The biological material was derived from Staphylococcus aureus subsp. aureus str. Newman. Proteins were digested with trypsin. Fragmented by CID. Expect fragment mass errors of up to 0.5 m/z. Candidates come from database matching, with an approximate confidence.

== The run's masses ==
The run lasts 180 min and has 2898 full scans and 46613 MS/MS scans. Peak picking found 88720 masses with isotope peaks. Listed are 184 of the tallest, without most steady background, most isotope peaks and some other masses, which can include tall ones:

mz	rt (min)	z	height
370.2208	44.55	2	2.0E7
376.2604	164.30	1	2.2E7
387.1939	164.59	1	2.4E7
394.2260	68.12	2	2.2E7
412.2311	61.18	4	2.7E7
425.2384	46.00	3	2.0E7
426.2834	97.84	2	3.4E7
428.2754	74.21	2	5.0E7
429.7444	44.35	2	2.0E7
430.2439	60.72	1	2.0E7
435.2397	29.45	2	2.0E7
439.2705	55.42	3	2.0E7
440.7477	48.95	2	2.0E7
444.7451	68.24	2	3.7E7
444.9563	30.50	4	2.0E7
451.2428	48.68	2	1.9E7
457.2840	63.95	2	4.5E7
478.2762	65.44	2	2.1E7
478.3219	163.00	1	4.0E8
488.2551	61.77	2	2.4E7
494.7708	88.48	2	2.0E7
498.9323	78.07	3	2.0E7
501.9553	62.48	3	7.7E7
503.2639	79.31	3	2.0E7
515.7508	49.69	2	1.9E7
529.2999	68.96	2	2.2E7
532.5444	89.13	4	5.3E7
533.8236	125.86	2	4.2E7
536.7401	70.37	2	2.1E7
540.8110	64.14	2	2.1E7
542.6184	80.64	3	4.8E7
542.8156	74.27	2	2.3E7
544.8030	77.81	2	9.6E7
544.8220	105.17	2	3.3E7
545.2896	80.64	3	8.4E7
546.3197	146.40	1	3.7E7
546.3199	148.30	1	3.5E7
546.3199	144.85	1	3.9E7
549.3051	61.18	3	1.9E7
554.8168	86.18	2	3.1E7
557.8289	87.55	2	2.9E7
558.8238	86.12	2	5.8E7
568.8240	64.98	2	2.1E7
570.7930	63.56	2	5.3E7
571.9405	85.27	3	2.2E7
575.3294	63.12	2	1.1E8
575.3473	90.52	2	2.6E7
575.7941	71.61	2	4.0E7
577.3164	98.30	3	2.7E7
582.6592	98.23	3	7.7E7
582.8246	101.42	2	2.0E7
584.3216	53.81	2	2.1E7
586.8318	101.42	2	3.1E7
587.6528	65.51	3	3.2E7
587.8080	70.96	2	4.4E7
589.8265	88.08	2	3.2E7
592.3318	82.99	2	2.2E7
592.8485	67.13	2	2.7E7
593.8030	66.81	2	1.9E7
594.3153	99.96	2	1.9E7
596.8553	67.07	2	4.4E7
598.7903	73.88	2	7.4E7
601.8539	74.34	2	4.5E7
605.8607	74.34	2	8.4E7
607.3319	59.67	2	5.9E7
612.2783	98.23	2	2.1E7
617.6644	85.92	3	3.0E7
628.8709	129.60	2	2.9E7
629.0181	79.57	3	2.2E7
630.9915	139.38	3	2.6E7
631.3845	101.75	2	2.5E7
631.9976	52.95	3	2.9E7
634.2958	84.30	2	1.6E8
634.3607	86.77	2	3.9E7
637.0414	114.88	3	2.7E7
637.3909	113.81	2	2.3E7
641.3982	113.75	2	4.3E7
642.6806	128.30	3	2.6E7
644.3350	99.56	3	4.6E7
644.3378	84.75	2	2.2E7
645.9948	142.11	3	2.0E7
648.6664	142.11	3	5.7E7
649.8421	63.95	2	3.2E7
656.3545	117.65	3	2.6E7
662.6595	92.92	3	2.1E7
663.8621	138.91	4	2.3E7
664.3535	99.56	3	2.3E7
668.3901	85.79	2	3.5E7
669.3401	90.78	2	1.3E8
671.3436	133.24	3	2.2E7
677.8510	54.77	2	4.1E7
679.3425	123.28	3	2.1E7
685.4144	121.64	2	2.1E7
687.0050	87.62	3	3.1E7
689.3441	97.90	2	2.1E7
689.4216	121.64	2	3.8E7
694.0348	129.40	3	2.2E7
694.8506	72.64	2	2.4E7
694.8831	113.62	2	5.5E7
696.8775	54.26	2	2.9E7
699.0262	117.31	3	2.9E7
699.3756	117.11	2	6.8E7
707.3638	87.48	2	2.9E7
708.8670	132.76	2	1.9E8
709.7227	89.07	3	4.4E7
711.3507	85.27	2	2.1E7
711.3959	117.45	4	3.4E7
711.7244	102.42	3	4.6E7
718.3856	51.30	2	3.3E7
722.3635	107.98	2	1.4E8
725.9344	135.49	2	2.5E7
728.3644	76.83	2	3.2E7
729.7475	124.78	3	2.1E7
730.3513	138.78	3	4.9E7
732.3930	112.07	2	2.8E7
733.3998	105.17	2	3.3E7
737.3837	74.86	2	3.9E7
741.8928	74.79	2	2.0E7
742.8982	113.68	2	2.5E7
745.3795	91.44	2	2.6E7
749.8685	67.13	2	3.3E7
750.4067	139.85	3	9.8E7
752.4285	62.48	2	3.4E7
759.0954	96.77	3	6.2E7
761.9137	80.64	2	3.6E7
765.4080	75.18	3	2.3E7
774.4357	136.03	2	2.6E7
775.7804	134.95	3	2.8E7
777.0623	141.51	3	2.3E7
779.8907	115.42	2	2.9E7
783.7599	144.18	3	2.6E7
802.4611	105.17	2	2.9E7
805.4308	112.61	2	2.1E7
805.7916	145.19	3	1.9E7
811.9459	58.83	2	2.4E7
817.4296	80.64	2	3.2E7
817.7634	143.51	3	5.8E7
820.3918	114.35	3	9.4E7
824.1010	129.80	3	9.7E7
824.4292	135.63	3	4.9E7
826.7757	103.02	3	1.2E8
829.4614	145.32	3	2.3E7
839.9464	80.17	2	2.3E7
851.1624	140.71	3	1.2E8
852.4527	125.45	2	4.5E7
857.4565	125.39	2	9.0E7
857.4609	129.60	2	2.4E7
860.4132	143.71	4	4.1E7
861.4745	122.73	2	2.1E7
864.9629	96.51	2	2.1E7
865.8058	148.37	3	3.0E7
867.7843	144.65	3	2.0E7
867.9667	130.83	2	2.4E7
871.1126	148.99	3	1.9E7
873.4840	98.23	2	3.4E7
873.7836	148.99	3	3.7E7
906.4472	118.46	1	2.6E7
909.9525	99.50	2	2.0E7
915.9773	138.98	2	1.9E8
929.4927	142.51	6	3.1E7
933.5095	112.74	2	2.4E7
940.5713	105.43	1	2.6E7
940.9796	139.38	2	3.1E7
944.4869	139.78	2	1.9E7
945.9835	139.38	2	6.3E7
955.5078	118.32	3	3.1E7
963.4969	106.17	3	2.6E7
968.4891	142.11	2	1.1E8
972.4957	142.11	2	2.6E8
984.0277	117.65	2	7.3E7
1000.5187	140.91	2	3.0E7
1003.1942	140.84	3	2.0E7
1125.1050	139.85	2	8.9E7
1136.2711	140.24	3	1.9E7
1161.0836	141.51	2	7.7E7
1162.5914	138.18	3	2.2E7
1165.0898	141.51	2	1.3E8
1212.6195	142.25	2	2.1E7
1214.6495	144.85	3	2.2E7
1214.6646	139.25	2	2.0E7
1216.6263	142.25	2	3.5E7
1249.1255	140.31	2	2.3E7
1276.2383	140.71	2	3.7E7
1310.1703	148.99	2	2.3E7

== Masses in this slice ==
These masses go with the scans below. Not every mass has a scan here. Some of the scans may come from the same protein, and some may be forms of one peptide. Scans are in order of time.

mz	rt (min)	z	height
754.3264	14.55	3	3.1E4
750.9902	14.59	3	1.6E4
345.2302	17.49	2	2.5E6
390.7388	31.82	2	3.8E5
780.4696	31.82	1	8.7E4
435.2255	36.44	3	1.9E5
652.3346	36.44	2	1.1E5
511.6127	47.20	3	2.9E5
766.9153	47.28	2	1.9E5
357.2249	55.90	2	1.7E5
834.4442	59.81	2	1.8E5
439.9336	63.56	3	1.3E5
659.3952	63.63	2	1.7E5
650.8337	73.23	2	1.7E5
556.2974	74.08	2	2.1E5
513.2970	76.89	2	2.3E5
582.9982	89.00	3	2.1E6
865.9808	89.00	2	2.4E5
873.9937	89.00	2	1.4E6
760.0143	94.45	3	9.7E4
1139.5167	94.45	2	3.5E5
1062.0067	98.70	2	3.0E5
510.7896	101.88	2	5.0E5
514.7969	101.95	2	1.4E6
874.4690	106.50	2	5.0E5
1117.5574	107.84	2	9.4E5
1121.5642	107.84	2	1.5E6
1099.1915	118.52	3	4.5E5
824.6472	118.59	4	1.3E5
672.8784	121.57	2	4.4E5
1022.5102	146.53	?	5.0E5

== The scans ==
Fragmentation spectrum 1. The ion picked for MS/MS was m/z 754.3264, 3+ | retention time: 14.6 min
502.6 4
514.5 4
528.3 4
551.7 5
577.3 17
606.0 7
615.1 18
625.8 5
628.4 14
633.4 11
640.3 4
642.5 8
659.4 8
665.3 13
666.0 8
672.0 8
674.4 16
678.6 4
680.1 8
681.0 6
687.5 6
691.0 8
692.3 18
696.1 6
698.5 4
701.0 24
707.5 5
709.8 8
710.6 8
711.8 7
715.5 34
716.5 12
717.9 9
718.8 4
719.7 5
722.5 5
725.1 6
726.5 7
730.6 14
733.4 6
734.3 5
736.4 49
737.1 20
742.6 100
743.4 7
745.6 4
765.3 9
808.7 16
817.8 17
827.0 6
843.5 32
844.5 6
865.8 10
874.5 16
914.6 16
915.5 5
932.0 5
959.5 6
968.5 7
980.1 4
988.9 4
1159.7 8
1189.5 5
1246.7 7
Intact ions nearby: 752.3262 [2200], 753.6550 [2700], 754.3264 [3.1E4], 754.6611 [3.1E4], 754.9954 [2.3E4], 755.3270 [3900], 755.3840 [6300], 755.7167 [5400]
Suggested sequence: STHGGSDTSANSSGTAQSNNNTR(+10.01) [0.99]
Peak annotations:
ion	m/z
y6	715.5
y7	843.5
b16-H2O²⁺	701.0
b14-H2O²⁺ or y12-H2O²⁺	615.1
b18²⁺	817.8
b18-H2O²⁺	808.7
y8	914.6
b15²⁺	674.4
b19²⁺	874.5
y5	628.4
b15-H2O²⁺	665.3
b16²⁺	709.8
y13-H2O²⁺	672.0
b7	642.5
y11	1159.7
y20²⁺	968.5
y7+i	844.5
b13	1189.5
y8+i	915.5
y4	514.5

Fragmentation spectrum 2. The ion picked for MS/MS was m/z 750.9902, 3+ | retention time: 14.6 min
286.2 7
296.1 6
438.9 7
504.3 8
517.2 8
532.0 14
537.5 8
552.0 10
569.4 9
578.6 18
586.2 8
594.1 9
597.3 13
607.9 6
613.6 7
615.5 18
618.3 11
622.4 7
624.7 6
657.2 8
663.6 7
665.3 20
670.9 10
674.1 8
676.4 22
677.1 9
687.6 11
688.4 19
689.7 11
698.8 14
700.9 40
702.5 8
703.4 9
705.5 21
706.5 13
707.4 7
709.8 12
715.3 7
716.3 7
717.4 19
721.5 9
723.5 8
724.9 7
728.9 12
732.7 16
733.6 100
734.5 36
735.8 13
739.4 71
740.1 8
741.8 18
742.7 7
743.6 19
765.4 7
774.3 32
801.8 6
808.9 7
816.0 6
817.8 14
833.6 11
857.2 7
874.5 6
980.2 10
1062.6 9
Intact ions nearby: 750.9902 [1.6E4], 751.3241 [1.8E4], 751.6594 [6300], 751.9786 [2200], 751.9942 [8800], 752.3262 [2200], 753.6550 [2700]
Compared with scan 1, the neutral mass is about 10.01 Da lighter. The peaks in common include scan 1's b16²⁺, b18²⁺ and b19²⁺. Shifted by that mass: scan 1's y4 to 504.3, y5 to 618.3, y6 to 705.5, y7 to 833.6.
Suggested sequence: STHGGSDTSANSSGTAQSNNNTR [0.90]
Peak annotations:
ion	m/z
b16-H2O²⁺	700.9
b17²⁺	774.3
y6	705.5
b15-H2O²⁺	665.3
b8	743.6
y6-NH3 or y21³⁺	688.4
b18²⁺	817.8
y10²⁺	532.0
b16²⁺	709.8
y5	618.3
y7	833.6
b12²⁺	552.0
y10	1062.6
y4	504.3
y14-H2O²⁺	702.5
b19²⁺	874.5

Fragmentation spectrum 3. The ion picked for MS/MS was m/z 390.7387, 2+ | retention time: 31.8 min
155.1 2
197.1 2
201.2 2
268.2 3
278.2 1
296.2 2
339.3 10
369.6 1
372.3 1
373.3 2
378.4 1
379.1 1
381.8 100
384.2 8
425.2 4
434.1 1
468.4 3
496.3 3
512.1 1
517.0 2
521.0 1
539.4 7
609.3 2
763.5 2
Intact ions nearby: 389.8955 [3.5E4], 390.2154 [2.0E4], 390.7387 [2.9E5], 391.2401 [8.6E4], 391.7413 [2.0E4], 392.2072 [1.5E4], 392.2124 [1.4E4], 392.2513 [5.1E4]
Suggested sequence: QIAEALK(+8.01) [0.99]
Peak annotations:
ion	m/z
prec-H2O²⁺	381.8
y3	339.3
y5	539.4
b4-NH3	425.2
y2	268.2
y4	468.4
b5-NH3	496.3
b3-NH3	296.2
b6-NH3	609.3

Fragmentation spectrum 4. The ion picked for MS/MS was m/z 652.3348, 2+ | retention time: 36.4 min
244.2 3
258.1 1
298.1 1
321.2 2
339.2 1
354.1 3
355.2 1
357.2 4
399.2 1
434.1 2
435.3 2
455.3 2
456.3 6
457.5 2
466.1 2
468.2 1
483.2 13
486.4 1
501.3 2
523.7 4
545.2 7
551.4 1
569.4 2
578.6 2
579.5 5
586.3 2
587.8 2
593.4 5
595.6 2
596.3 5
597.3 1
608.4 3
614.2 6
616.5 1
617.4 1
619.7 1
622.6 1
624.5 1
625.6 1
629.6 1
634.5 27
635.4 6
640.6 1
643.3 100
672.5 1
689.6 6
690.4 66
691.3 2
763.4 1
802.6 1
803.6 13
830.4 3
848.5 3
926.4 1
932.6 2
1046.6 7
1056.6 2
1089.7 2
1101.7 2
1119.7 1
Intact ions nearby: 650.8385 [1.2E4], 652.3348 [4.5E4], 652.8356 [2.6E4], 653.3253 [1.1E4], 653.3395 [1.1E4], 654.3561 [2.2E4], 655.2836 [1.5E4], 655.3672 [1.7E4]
Suggested sequence: EQNELPHGTIR(+10.01) [0.99]
Peak annotations:
ion	m/z
prec-H2O²⁺	643.3
y6	690.4
b4-H2O	483.2
y7	803.6
y9	1046.6
y4	456.3
b5	614.2
y5	593.4
b5-H2O	596.3
y9²⁺	523.7
b3-H2O	354.1
b7	848.5
b7-H2O	830.4
y10²⁺	587.8
y8	932.6
b4	501.3
a5	586.3
y6+i	691.3

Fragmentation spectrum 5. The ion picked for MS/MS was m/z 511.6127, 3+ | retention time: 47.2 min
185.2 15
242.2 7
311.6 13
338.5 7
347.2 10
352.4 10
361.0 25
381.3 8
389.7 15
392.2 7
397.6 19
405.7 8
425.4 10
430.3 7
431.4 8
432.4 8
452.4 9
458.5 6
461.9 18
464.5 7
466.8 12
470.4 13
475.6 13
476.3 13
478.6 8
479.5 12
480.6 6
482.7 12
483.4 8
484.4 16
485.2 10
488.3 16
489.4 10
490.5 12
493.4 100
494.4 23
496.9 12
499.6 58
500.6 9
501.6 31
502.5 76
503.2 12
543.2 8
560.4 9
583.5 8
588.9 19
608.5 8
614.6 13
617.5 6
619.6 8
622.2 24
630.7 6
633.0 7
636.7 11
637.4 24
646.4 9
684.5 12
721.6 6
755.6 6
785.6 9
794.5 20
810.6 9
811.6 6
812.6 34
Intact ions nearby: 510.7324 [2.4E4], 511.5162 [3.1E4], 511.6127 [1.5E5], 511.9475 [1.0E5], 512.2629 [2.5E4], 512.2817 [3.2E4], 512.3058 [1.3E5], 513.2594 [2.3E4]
Suggested sequence: NK(+8.01)DQQVGATILDSK(+8.01) [0.99]
Peak annotations:
ion	m/z
y8	812.6
b11²⁺	588.9
b7²⁺	389.7
y4	470.4
y6	684.5
b8²⁺	425.4
b12²⁺	646.4
y5	583.5
y12-H2O²⁺	633.0
y2	242.2
b6	721.6
y7	755.6

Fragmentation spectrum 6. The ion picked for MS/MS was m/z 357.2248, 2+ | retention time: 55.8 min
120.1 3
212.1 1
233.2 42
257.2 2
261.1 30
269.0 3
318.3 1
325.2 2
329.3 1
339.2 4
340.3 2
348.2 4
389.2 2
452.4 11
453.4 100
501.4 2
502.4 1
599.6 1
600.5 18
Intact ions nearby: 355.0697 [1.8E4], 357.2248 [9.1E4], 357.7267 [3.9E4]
Suggested sequence: LFGAIGK(+8.01) [0.99]
Peak annotations:
ion	m/z
y5	453.4
a2	233.2
b2	261.1
y6	600.5
prec-H2O²⁺	348.2
Imm-F	120.1
y3	325.2
b4	389.2
y2	212.1

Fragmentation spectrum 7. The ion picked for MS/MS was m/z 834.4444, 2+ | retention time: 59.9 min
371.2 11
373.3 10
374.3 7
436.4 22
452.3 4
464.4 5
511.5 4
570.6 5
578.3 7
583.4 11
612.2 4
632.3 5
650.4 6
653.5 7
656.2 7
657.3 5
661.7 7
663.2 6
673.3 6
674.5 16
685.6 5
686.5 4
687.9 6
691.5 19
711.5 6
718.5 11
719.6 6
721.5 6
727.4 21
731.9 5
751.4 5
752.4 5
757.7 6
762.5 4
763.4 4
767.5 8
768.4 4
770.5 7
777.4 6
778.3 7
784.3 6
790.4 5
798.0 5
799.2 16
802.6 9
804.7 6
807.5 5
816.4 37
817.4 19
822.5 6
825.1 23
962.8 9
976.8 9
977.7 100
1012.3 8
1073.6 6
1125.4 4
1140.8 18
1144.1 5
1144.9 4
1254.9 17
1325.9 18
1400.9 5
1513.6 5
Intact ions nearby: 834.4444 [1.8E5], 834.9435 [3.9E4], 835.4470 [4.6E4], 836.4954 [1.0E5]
Suggested sequence: ITQANYPLNEGQAIK(+8.01) [0.99]
Peak annotations:
ion	m/z
y9	977.7
y13²⁺	727.4
b6	691.5
y12	1325.9
y10	1140.8
y11	1254.9
b6-NH3	674.5
y13-H2O²⁺	718.5
y7	767.5
y6	653.5
b7-H2O	770.5
b13	1400.9
b5-NH3	511.5
y7+i	768.4

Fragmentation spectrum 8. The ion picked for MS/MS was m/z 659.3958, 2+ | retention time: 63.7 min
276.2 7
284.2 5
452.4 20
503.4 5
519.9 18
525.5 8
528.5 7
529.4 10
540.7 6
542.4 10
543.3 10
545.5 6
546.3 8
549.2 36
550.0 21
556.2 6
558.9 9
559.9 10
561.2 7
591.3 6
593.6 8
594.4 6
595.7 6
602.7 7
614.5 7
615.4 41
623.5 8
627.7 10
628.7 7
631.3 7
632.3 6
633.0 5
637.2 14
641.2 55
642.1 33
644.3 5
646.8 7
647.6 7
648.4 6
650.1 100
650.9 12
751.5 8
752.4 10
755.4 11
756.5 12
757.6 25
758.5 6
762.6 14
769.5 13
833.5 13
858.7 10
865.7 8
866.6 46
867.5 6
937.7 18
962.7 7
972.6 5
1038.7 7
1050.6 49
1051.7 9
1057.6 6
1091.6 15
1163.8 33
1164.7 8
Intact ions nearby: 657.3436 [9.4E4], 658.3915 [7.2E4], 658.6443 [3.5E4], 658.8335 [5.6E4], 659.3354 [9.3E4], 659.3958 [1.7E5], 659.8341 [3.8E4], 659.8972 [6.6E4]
Suggested sequence: LR(+10.01)TQIEDALIK(+8.01) [0.98]
Peak annotations:
ion	m/z
prec-H2O²⁺	650.1
b9	1050.6
b7	866.6
b10	1163.8
y4	452.4
y9²⁺	519.9
y8 or b8	937.7
b9+i	1051.7
b6	751.5
b10+i	1164.7
y9	1038.7
b7+i	867.5
y5²⁺	284.2

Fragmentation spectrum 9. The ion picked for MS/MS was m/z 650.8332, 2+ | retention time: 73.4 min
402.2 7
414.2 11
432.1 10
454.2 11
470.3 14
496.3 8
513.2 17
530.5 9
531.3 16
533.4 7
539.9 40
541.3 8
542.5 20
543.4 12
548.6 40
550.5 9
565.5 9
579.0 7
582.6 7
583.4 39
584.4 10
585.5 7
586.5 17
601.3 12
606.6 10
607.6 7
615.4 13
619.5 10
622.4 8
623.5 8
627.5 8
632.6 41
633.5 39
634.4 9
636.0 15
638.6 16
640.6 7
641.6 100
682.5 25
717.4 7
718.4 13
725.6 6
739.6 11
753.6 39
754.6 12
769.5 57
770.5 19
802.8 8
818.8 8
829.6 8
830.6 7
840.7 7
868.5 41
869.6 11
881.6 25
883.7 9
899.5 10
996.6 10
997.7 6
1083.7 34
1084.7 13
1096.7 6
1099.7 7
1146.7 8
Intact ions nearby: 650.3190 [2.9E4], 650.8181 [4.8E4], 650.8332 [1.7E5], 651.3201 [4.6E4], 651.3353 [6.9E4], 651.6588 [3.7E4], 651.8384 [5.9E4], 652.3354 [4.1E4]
Suggested sequence: GFSQQAVEDLAK(+8.01) [0.99]
Peak annotations:
ion	m/z
prec-H2O²⁺	641.6
y5	583.4
y7	753.6
y6	682.5
y8	881.6
b5-NH3	531.3
b7	718.4
y7+i	754.6
b6-H2O	601.3
b6	619.5
y5+i	584.4
b8-H2O	829.6
b11	1146.7
y11²⁺	622.4
b4-H2O	402.2
y10	1096.7

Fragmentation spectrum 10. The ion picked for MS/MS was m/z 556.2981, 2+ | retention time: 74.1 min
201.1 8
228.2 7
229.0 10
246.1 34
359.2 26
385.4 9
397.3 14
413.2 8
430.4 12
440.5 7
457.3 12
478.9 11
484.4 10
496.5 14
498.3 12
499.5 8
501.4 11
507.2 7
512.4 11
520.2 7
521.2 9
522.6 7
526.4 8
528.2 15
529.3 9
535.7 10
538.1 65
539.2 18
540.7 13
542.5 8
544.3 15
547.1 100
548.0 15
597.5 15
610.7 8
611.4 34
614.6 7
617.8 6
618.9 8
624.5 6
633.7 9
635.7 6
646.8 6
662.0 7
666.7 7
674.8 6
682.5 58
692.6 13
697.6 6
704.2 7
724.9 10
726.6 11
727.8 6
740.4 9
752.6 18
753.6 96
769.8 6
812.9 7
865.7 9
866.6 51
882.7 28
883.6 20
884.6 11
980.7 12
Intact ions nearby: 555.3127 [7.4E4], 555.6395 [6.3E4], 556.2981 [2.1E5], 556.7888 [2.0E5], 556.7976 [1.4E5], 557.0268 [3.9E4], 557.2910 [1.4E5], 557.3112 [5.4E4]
Suggested sequence: MNIAAIEVDK(+8.01) [0.99]
Peak annotations:
ion	m/z
prec-H2O²⁺	547.1
y7	753.6
y6	682.5
y8	866.6
b2	246.1
y5	611.4
b3	359.2
b6-NH3	597.5
y4	498.3
b4	430.4
y9	980.7
b5	501.4
b4-NH3	413.2
b2-H2O	228.2
b6	614.6

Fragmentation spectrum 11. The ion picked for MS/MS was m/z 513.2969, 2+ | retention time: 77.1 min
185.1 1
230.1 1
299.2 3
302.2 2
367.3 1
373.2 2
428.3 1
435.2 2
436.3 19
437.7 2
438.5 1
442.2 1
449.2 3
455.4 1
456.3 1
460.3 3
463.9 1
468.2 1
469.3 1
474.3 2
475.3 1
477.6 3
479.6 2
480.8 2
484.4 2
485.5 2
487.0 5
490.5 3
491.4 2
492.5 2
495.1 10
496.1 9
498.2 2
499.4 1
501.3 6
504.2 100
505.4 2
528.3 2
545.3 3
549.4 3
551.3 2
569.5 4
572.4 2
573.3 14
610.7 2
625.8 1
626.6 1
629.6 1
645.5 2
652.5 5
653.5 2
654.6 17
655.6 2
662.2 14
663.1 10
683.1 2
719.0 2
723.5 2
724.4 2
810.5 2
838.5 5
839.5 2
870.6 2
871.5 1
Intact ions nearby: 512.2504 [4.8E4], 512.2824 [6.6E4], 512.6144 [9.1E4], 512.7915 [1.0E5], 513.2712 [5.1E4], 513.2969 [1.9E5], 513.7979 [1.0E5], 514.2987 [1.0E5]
Suggested sequence: QSFNIPALK(+8.01) [0.99]
Peak annotations:
ion	m/z
prec-H2O²⁺	504.2
y4	436.3
b5-NH3	573.3
b4-NH3	460.3
y5	549.4

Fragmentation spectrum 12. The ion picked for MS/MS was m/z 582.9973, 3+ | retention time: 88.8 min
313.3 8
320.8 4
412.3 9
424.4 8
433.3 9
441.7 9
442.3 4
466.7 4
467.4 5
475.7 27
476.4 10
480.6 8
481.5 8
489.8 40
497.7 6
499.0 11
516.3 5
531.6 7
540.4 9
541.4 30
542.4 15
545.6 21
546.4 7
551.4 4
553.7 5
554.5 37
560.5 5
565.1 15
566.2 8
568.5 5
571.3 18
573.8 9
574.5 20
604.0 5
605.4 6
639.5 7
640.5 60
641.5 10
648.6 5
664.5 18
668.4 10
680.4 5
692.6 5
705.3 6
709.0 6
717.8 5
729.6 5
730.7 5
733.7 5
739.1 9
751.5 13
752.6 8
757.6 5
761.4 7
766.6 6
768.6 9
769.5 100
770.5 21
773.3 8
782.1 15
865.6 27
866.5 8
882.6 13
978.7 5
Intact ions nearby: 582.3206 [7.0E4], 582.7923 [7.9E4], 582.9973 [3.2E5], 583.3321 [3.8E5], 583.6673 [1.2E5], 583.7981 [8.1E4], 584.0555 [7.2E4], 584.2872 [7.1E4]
Suggested sequence: ALK(+8.01)ETLSNIEVEVSAK(+8.01) [0.99]
Peak annotations:
ion	m/z
y7	769.5
y6	640.5
b9²⁺	489.8
b10²⁺	554.5
y5	541.4
b8	865.6
b10-H2O²⁺	545.6
y7+i	770.5
b6	664.5
y14²⁺	782.1
b7	751.5
y8	882.6
y9²⁺	499.0
y6+i	641.5
b12²⁺	668.4
y4	412.3
y8²⁺	441.7
b8+i	866.5
b8-H2O²⁺	424.4
y3	313.3
b7+i	752.6
b11²⁺	604.0
b5	551.4

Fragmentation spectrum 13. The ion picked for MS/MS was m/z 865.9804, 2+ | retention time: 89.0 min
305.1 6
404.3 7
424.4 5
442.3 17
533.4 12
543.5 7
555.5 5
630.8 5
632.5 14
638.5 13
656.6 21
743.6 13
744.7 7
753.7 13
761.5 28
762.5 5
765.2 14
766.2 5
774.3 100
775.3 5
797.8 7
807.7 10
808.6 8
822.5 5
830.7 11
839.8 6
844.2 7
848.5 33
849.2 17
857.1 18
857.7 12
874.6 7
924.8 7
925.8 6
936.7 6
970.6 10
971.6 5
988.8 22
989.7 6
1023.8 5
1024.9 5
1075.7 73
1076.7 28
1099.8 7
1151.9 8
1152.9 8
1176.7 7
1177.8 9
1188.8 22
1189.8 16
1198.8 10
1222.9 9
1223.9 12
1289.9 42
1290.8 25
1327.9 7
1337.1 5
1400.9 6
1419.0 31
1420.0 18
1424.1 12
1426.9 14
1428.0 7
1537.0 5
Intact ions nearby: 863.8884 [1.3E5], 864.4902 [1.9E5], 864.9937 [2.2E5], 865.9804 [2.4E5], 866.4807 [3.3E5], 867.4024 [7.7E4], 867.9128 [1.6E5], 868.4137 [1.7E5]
Suggested sequence: ALKETLSNIEVEVSAK [0.99]
Peak annotations:
ion	m/z
y14²⁺	774.3
y10	1075.7
y12	1289.9
y13	1419.0
y7	761.5
y10+i	1076.7
y12+i	1290.8
y9	988.8
y11	1188.8
b6	656.6
prec-H2O²⁺	857.1
y13+i	1420.0
b4	442.3
y11+i	1189.8
y14-H2O²⁺	765.2
y6	632.5
b13	1426.9
b6-H2O	638.5
b7	743.6
y5	533.4
y15²⁺	830.7
b9	970.6
b11	1198.8
y8	874.6
b12	1327.9
b5	543.5
b7+i	744.7
y4	404.3
b13+i	1428.0
b10	1099.8
y9+i	989.7
y13-H2O	1400.9
y3	305.1
y7+i	762.5
b4-H2O	424.4

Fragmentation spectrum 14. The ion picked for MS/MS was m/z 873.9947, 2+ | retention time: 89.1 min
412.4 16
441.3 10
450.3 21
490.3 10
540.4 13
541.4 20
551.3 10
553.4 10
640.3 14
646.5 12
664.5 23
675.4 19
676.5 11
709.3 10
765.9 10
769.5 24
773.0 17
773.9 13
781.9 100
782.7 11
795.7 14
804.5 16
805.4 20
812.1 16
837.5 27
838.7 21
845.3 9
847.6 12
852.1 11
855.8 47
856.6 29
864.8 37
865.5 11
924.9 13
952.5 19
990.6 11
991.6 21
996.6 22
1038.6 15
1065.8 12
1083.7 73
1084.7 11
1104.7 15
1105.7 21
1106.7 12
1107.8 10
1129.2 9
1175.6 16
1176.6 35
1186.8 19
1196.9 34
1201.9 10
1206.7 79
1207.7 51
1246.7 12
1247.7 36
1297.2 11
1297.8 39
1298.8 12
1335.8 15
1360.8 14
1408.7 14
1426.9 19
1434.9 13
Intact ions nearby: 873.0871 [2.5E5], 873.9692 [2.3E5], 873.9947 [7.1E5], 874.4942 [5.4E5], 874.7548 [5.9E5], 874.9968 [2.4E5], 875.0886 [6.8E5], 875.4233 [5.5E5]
The same neutral mass as scan 12, in a different charge state and at about the same time. Recurring here: that scan's b5, b6, y4, y5, y6, y7 and y14²⁺.
Suggested sequence: ALK(+8.01)ETLSNIEVEVSAK(+8.01) [0.99]
Peak annotations:
ion	m/z
y14²⁺	781.9
b11	1206.7
y10	1083.7
b11+i	1207.7
y12	1297.8
prec-H2O²⁺	864.8
y11	1196.9
y7	769.5
b6	664.5
y9	996.6
b4	450.3
y5	541.4
y13	1426.9
y4	412.4
b12	1335.8
y6	640.3
b13	1434.9
b8-H2O	847.6
b6-H2O	646.5
y12+i	1298.8
y10+i	1084.7
b5	551.3

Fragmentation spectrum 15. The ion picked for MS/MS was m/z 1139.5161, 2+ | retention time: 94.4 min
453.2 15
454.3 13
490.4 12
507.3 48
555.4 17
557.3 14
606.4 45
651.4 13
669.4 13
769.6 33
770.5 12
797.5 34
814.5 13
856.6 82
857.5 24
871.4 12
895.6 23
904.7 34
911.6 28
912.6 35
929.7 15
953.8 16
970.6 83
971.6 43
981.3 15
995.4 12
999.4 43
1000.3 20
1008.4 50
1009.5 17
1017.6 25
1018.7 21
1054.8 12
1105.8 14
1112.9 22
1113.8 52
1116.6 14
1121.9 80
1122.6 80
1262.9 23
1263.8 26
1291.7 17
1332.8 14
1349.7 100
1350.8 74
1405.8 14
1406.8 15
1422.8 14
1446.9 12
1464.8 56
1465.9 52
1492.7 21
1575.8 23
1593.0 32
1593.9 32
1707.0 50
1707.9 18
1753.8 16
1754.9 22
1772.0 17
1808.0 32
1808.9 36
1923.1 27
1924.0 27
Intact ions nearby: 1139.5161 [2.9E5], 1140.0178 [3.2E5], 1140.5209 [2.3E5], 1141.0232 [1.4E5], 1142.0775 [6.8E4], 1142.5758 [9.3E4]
Suggested sequence: QNIDTNQDSEYNSYVNFVK [0.99]
Peak annotations:
ion	m/z
y11	1349.7
y8	970.6
y7	856.6
y11+i	1350.8
y12	1464.8
y12+i	1465.9
y14	1707.0
y4	507.3
y5	606.4
y8+i	971.6
y15+i	1808.9
y15²⁺	904.7
y6	769.6
y13+i	1593.9
y13	1593.0
y15	1808.0
b8-H2O	911.6
y16+i	1924.0
y16	1923.1
y7+i	857.5
y13-NH3	1575.8
y10	1262.9
y15-H2O²⁺	895.6
b13-NH3	1492.7
y14+i	1707.9
b15	1772.0
b5-NH3	555.4
b15-H2O	1753.8
b8	929.7
b4-H2O	453.2
b12	1422.8
y11-NH3	1332.8
y9-NH3	1116.6
b7	814.5
b6-NH3	669.4
y4-NH3	490.4
y6+i	770.5

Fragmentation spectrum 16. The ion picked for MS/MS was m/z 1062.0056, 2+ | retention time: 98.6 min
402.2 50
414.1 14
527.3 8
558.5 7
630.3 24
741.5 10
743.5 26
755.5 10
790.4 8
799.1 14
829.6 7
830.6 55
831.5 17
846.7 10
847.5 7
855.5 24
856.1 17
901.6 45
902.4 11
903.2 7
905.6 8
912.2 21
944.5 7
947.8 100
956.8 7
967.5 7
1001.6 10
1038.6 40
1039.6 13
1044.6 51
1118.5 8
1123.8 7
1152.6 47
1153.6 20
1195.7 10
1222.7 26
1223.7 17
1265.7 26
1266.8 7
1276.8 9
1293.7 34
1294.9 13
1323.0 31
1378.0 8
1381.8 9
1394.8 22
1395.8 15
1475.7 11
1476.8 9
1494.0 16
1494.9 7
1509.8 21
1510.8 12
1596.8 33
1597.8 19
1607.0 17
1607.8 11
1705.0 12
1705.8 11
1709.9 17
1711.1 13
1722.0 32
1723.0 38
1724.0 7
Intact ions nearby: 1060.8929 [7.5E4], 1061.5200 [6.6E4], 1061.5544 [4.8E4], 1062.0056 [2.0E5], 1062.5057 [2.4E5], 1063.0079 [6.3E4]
Suggested sequence: NDAILSDELNHASIIDGC(+57.02)R(+10.01) [0.99]
Peak annotations:
ion	m/z
y17²⁺	947.8
y7	830.6
y3	402.2
y10	1152.6
y8	901.6
y9	1038.6
b16+i	1723.0
b12	1293.7
y14	1596.8
b16	1722.0
b11	1222.7
y6	743.5
y11	1265.7
y15²⁺	855.5
y5	630.3
y12	1394.8
y16²⁺	912.2
y13	1509.8
y10+i	1153.6
y14+i	1597.8
b15	1607.0
y15	1709.9
b11+i	1223.7
y7+i	831.5
y12+i	1395.8
y14²⁺	799.1
b12+i	1294.9
y9+i	1039.6
b16-NH3	1705.0
y13+i	1510.8
b14-H2O	1475.7
y8+i	902.4
b15+i	1607.8
y13²⁺	755.5
y15-H2O²⁺	846.7
b12-NH3	1276.8
b5	527.3
y11+i	1266.8

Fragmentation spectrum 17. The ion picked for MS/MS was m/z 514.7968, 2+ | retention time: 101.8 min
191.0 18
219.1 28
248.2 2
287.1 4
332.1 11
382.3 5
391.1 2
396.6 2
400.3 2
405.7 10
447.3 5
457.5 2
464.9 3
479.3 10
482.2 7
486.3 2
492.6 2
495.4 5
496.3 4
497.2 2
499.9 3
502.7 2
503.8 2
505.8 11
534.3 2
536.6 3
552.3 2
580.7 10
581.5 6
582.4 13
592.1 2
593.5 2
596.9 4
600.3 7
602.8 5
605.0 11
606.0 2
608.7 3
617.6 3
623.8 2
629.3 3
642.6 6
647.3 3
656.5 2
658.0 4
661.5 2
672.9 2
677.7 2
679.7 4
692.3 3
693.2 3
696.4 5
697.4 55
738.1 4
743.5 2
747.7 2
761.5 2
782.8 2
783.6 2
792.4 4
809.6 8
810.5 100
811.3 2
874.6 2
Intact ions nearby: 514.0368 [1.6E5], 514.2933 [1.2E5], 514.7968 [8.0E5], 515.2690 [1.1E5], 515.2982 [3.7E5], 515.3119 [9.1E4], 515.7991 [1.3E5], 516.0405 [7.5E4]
Suggested sequence: AFLDSLNIK(+8.01) [0.99]
Peak annotations:
ion	m/z
y7	810.5
y6	697.4
b2	219.1
a2	191.0
y5	582.4
prec-H2O²⁺	505.8
b3	332.1
y8²⁺	479.3
y7²⁺	405.7
y3	382.3
y4	495.4
b4	447.3
y7-H2O	792.4
b6	647.3
b6-H2O	629.3
b8	874.6
b5	534.3
b7	761.5
y4²⁺	248.2

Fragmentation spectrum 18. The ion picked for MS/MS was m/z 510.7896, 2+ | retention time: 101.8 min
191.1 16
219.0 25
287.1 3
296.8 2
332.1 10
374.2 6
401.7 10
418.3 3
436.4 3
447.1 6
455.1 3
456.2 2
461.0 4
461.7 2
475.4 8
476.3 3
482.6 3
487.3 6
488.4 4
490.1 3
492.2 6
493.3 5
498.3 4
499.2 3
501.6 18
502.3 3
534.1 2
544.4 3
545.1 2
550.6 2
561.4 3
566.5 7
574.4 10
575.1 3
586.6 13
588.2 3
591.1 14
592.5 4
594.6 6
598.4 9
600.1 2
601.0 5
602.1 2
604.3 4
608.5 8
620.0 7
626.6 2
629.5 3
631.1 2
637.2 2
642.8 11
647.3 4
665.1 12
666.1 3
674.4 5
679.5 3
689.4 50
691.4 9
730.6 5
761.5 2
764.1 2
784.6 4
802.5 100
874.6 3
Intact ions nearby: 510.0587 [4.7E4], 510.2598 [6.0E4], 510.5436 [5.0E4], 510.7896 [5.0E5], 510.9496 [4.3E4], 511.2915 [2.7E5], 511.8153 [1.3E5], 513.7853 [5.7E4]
Against scan 17, the neutral mass is about 8.01 Da lighter. Shared peaks include that scan's b2, b3, b4, b5, b6 and b8. Moved by the same mass: scan 17's y3 to 374.2, y4 to 487.3, y5 to 574.4, y6 to 689.4, y7 to 802.5.
Suggested sequence: AFLDSLNIK [0.99]
Peak annotations:
ion	m/z
y7	802.5
y6	689.4
b2	219.0
prec-H2O²⁺	501.6
a2	191.1
y5	574.4
b3	332.1
y7²⁺	401.7
y8²⁺	475.4
y3	374.2
b4	447.1
y4	487.3
b6	647.3
b8	874.6
b5	534.1

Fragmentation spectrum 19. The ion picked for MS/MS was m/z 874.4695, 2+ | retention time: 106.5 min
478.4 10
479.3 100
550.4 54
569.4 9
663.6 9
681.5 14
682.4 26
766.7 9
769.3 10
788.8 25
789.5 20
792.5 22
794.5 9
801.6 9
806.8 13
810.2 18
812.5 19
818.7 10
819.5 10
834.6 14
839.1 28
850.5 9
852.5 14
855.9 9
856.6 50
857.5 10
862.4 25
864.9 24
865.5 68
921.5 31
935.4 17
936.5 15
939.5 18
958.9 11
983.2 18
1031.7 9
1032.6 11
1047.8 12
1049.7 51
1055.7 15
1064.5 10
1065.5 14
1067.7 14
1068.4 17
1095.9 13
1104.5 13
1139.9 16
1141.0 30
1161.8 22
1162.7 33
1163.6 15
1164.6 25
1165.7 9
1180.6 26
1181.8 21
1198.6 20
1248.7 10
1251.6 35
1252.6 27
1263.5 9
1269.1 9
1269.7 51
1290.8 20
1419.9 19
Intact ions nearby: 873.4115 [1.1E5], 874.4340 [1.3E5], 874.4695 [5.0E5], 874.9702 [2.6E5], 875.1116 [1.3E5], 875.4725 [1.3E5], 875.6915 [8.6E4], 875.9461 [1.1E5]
Suggested sequence: QSIEQLQEELAPNLK(+8.01) [0.99]
Peak annotations:
ion	m/z
y4	479.3
prec-H2O²⁺	865.5
y5	550.4
y9	1049.7
b11	1269.7
b11-H2O	1251.6
y10	1162.7
y8	921.5
b6-NH3	682.4
b10-H2O	1180.6
y7	792.5
b10-H2O+i	1181.8
y11	1290.8
b10	1198.6
y12	1419.9
b8-NH3	939.5
y10+i	1163.6
y9-NH3	1032.6

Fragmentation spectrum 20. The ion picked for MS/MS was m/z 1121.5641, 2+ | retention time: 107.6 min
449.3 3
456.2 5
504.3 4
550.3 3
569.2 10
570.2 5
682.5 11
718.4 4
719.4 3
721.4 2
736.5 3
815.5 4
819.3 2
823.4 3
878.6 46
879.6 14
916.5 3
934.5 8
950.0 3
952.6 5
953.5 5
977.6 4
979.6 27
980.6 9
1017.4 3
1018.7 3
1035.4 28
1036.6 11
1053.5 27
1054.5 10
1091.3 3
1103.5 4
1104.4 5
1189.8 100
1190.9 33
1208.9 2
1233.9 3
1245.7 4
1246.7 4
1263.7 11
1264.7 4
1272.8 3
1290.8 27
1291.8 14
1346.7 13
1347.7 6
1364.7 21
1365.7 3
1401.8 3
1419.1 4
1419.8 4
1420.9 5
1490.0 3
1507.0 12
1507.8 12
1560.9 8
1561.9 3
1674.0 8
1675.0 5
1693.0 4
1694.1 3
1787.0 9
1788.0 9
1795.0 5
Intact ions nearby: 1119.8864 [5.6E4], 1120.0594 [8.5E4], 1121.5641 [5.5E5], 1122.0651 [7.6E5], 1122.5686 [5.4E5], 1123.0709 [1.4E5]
Suggested sequence: LGYDTGESETPITPVIIGDEK(+8.01) [0.99]
Peak annotations:
ion	m/z
y11	1189.8
y8	878.6
y11+i	1190.9
b10-H2O	1035.4
y12	1290.8
y9	979.6
b10	1053.5
b13	1364.7
y12+i	1291.8
y8+i	879.6
b13-H2O	1346.7
y14	1507.0
y14+i	1507.8
y6	682.5
b12	1263.7
b10+i	1054.5
y5	569.2
b17+i	1788.0
y9+i	980.6
b17	1787.0
b9-H2O	934.5
b15	1560.9
b16	1674.0
b9	952.6
y5+i	570.2
y4	456.2
b12-H2O	1245.7
b12+i	1264.7
y16	1693.0
b7-H2O	718.4
b12-H2O+i	1246.7
y13	1419.8
y12-H2O	1272.8
y14-NH3	1490.0
y16+i	1694.1
b13+i	1365.7
b15+i	1561.9
b8	823.4
b5	550.3
y13-H2O	1401.8
b7	736.5
b4	449.3

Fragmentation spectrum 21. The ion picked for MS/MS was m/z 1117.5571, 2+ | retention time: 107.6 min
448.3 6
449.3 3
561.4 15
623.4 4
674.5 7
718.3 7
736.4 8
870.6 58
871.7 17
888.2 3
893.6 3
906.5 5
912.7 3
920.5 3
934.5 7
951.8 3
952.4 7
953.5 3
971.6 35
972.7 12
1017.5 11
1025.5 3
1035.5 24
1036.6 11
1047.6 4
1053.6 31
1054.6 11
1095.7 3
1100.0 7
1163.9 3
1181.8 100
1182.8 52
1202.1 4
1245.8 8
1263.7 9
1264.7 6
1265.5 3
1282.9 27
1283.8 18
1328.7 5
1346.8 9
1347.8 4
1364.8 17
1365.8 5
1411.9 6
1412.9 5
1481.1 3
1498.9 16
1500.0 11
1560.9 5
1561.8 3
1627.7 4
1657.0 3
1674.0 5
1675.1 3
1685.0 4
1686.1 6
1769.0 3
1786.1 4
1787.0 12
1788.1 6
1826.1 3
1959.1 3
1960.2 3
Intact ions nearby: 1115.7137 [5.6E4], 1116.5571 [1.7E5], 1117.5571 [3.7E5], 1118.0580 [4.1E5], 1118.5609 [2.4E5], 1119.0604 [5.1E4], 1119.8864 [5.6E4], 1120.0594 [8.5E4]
Against scan 20, the neutral mass is about 8.01 Da lighter. The peaks in common include that scan's b7, b9, b10, b12, b13, b15, b16 and b17. Shifted by that mass: that scan's y4 to 448.3, y5 to 561.4, y6 to 674.5, y8 to 870.6, y9 to 971.6.
Suggested sequence: LGYDTGESETPITPVIIGDEK [0.99]
Peak annotations:
ion	m/z
y11	1181.8
y8	870.6
y11+i	1182.8
y9	971.6
b10	1053.6
y12	1282.9
b10-H2O	1035.5
y12+i	1283.8
b13	1364.8
y8+i	871.7
y14	1498.9
y5	561.4
y9+i	972.7
b17	1787.0
b10+i	1054.6
b10-H2O+i	1036.6
y14+i	1500.0
b12	1263.7
b13-H2O	1346.8
b7	736.4
b12-H2O	1245.8
b9	952.4
b7-H2O	718.3
b9-H2O	934.5
y6	674.5
y13	1411.9
b12+i	1264.7
b17+i	1788.1
y4	448.3
b16	1674.0
b13+i	1365.8
b15	1560.9
y13+i	1412.9
y16	1685.0
b13-H2O+i	1347.8
y17	1786.1
b19	1959.1
y11-H2O	1163.9
b15+i	1561.8
b9+i	953.5
b19+i	1960.2
y17²⁺	893.6
a10	1025.5
b16+i	1675.1
b4	449.3
b18-H2O	1826.1

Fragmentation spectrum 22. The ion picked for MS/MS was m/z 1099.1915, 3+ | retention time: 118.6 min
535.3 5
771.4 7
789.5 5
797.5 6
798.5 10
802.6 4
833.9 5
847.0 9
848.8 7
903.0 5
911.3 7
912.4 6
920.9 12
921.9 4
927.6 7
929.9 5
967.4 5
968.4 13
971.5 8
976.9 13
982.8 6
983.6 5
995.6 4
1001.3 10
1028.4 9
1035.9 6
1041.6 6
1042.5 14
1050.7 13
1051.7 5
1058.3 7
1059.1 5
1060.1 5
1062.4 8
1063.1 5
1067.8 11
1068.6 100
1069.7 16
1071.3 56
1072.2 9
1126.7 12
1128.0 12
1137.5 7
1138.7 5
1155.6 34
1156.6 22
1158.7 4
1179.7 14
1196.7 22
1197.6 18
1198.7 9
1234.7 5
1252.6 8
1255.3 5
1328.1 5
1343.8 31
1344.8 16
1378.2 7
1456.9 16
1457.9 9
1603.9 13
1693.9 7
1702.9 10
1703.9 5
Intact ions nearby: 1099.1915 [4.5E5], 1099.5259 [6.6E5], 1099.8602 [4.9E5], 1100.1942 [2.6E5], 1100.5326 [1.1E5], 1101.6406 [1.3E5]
Suggested sequence: C(+57.02)K(+8.01)DMQDAGQLPQNVVFIFQPAEETGGGANR(+10.01) [0.99]
Peak annotations:
ion	m/z
y11	1068.6
y20²⁺	1071.3
b10	1155.6
y13	1343.8
b10+i	1156.6
y12	1196.7
y12+i	1197.6
y13+i	1344.8
y11+i	1069.7
y14	1456.9
b9	1042.5
y12-NH3	1179.7
b17²⁺	976.9
y15	1603.9
b18²⁺	1050.7
y21²⁺	1128.0
y16	1702.9
b15²⁺	847.0
y14+i	1457.9
y10	971.5
b11	1252.6
b24²⁺	1378.2
y8	771.4
b10-H2O	1137.5
b14²⁺	797.5
b18-H2O²⁺	1041.6
b11-H2O	1234.7
b10-H2O+i	1138.7
y16+i	1703.9
y15²⁺	802.6

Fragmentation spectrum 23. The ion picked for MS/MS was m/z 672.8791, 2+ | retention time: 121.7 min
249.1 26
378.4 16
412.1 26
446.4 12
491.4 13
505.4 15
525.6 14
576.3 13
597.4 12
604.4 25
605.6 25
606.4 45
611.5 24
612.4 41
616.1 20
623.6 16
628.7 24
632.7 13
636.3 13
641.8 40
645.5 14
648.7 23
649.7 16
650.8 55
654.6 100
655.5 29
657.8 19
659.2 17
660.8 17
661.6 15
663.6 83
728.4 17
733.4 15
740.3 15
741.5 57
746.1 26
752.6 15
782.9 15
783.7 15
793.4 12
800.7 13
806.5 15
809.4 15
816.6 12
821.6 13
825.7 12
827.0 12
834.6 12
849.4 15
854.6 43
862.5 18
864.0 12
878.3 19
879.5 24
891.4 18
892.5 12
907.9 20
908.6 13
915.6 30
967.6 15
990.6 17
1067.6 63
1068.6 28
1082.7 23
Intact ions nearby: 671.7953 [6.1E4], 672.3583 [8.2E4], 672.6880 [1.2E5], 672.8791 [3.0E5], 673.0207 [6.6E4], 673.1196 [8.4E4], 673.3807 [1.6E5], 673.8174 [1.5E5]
Suggested sequence: VYDLLETVGLSK(+8.01) [0.99]
Peak annotations:
ion	m/z
prec-H2O²⁺	663.6
y7	741.5
y8	854.6
y6	612.4
b8-H2O	915.6
y4	412.1
b5	604.4
y10	1082.7
b9	990.6
y11²⁺	623.6
b3	378.4
b6	733.4
y9	967.6
b4	491.4
a5	576.3
b7	834.6

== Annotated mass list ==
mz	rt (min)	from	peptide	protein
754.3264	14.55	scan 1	STHGGSDTSANSSGTAQSNNNTR(+10.01)	pbpB
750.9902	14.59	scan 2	STHGGSDTSANSSGTAQSNNNTR	pbpB
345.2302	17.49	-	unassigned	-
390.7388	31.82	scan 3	QIAEALK(+8.01)	rplI
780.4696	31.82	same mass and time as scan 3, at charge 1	QIAEALK(+8.01)	rplI
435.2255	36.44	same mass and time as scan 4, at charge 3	EQNELPHGTIR(+10.01)	Probable succinyl-diaminopimelate desuccinylase (A0A0H3K9H0)
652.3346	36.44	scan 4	EQNELPHGTIR(+10.01)	Probable succinyl-diaminopimelate desuccinylase (A0A0H3K9H0)
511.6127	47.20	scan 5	NK(+8.01)DQQVGATILDSK(+8.01)	pbpB
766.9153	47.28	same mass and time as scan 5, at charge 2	NK(+8.01)DQQVGATILDSK(+8.01)	pbpB
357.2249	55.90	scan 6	LFGAIGK(+8.01)	pbpB
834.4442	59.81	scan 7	ITQANYPLNEGQAIK(+8.01)	Threonylcarbamoyladenosine tRNA methylthiotransferase MtaB (A0A0H3K8E8)
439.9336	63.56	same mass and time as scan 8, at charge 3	LR(+10.01)TQIEDALIK(+8.01)	SAV1398
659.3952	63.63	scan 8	LR(+10.01)TQIEDALIK(+8.01)	SAV1398
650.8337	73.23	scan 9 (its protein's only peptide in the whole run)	GFSQQAVEDLAK(+8.01)	arcB (rests on one peptide)
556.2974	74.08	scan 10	MNIAAIEVDK(+8.01)	Acetyltransferase, GNAT family protein (A0A0H3K9N4)
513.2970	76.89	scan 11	QSFNIPALK(+8.01)	pbpB
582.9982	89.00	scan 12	ALK(+8.01)ETLSNIEVEVSAK(+8.01)	rplI
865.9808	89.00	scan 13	ALKETLSNIEVEVSAK	rplI
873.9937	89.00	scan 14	ALK(+8.01)ETLSNIEVEVSAK(+8.01)	rplI
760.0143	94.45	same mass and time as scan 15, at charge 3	QNIDTNQDSEYNSYVNFVK	pbpB
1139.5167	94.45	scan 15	QNIDTNQDSEYNSYVNFVK	pbpB
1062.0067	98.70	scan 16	NDAILSDELNHASIIDGC(+57.02)R(+10.01)	SAV0550
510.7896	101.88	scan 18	AFLDSLNIK	SAV1398
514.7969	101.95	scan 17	AFLDSLNIK(+8.01)	SAV1398
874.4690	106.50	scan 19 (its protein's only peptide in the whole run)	QSIEQLQEELAPNLK(+8.01)	Uncharacterized protein (A0A0H3KF72) (rests on one peptide)
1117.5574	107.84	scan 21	LGYDTGESETPITPVIIGDEK	SAV0550
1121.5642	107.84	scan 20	LGYDTGESETPITPVIIGDEK(+8.01)	SAV0550
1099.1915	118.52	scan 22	C(+57.02)K(+8.01)DMQDAGQLPQNVVFIFQPAEETGGGANR(+10.01)	SAV1398
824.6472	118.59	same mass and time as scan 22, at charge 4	C(+57.02)K(+8.01)DMQDAGQLPQNVVFIFQPAEETGGGANR(+10.01)	SAV1398
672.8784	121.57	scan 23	VYDLLETVGLSK(+8.01)	oppF
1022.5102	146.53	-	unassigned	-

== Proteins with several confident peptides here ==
- Scans 1, 2, 5, 6, 11 and 15: 5 peptides of Penicillin binding protein 2 (pbpB, A0A0H3KCS5). These scans cover residues 129-135, 289-307, 355-368, 453-461 and 690-712 of its 727 residues.
- Scans 3, 12, 13 and 14: 2 peptides of Large ribosomal subunit protein bL9 (rplI, A6QD54). These scans cover residues 67-82 and 97-103 of its 148 residues.
- Scans 8, 17, 18 and 22: 3 peptides of Uncharacterized hydrolase SAV1398 (SAV1398, Q99U87). These scans cover residues 33-41, 108-137 and 298-308 of its 383 residues.
- Scans 16, 20 and 21: 2 peptides of Putative pyridoxal phosphate-dependent acyltransferase (SAV0550, P60121). These scans cover residues 125-143 and 314-334 of its 395 residues.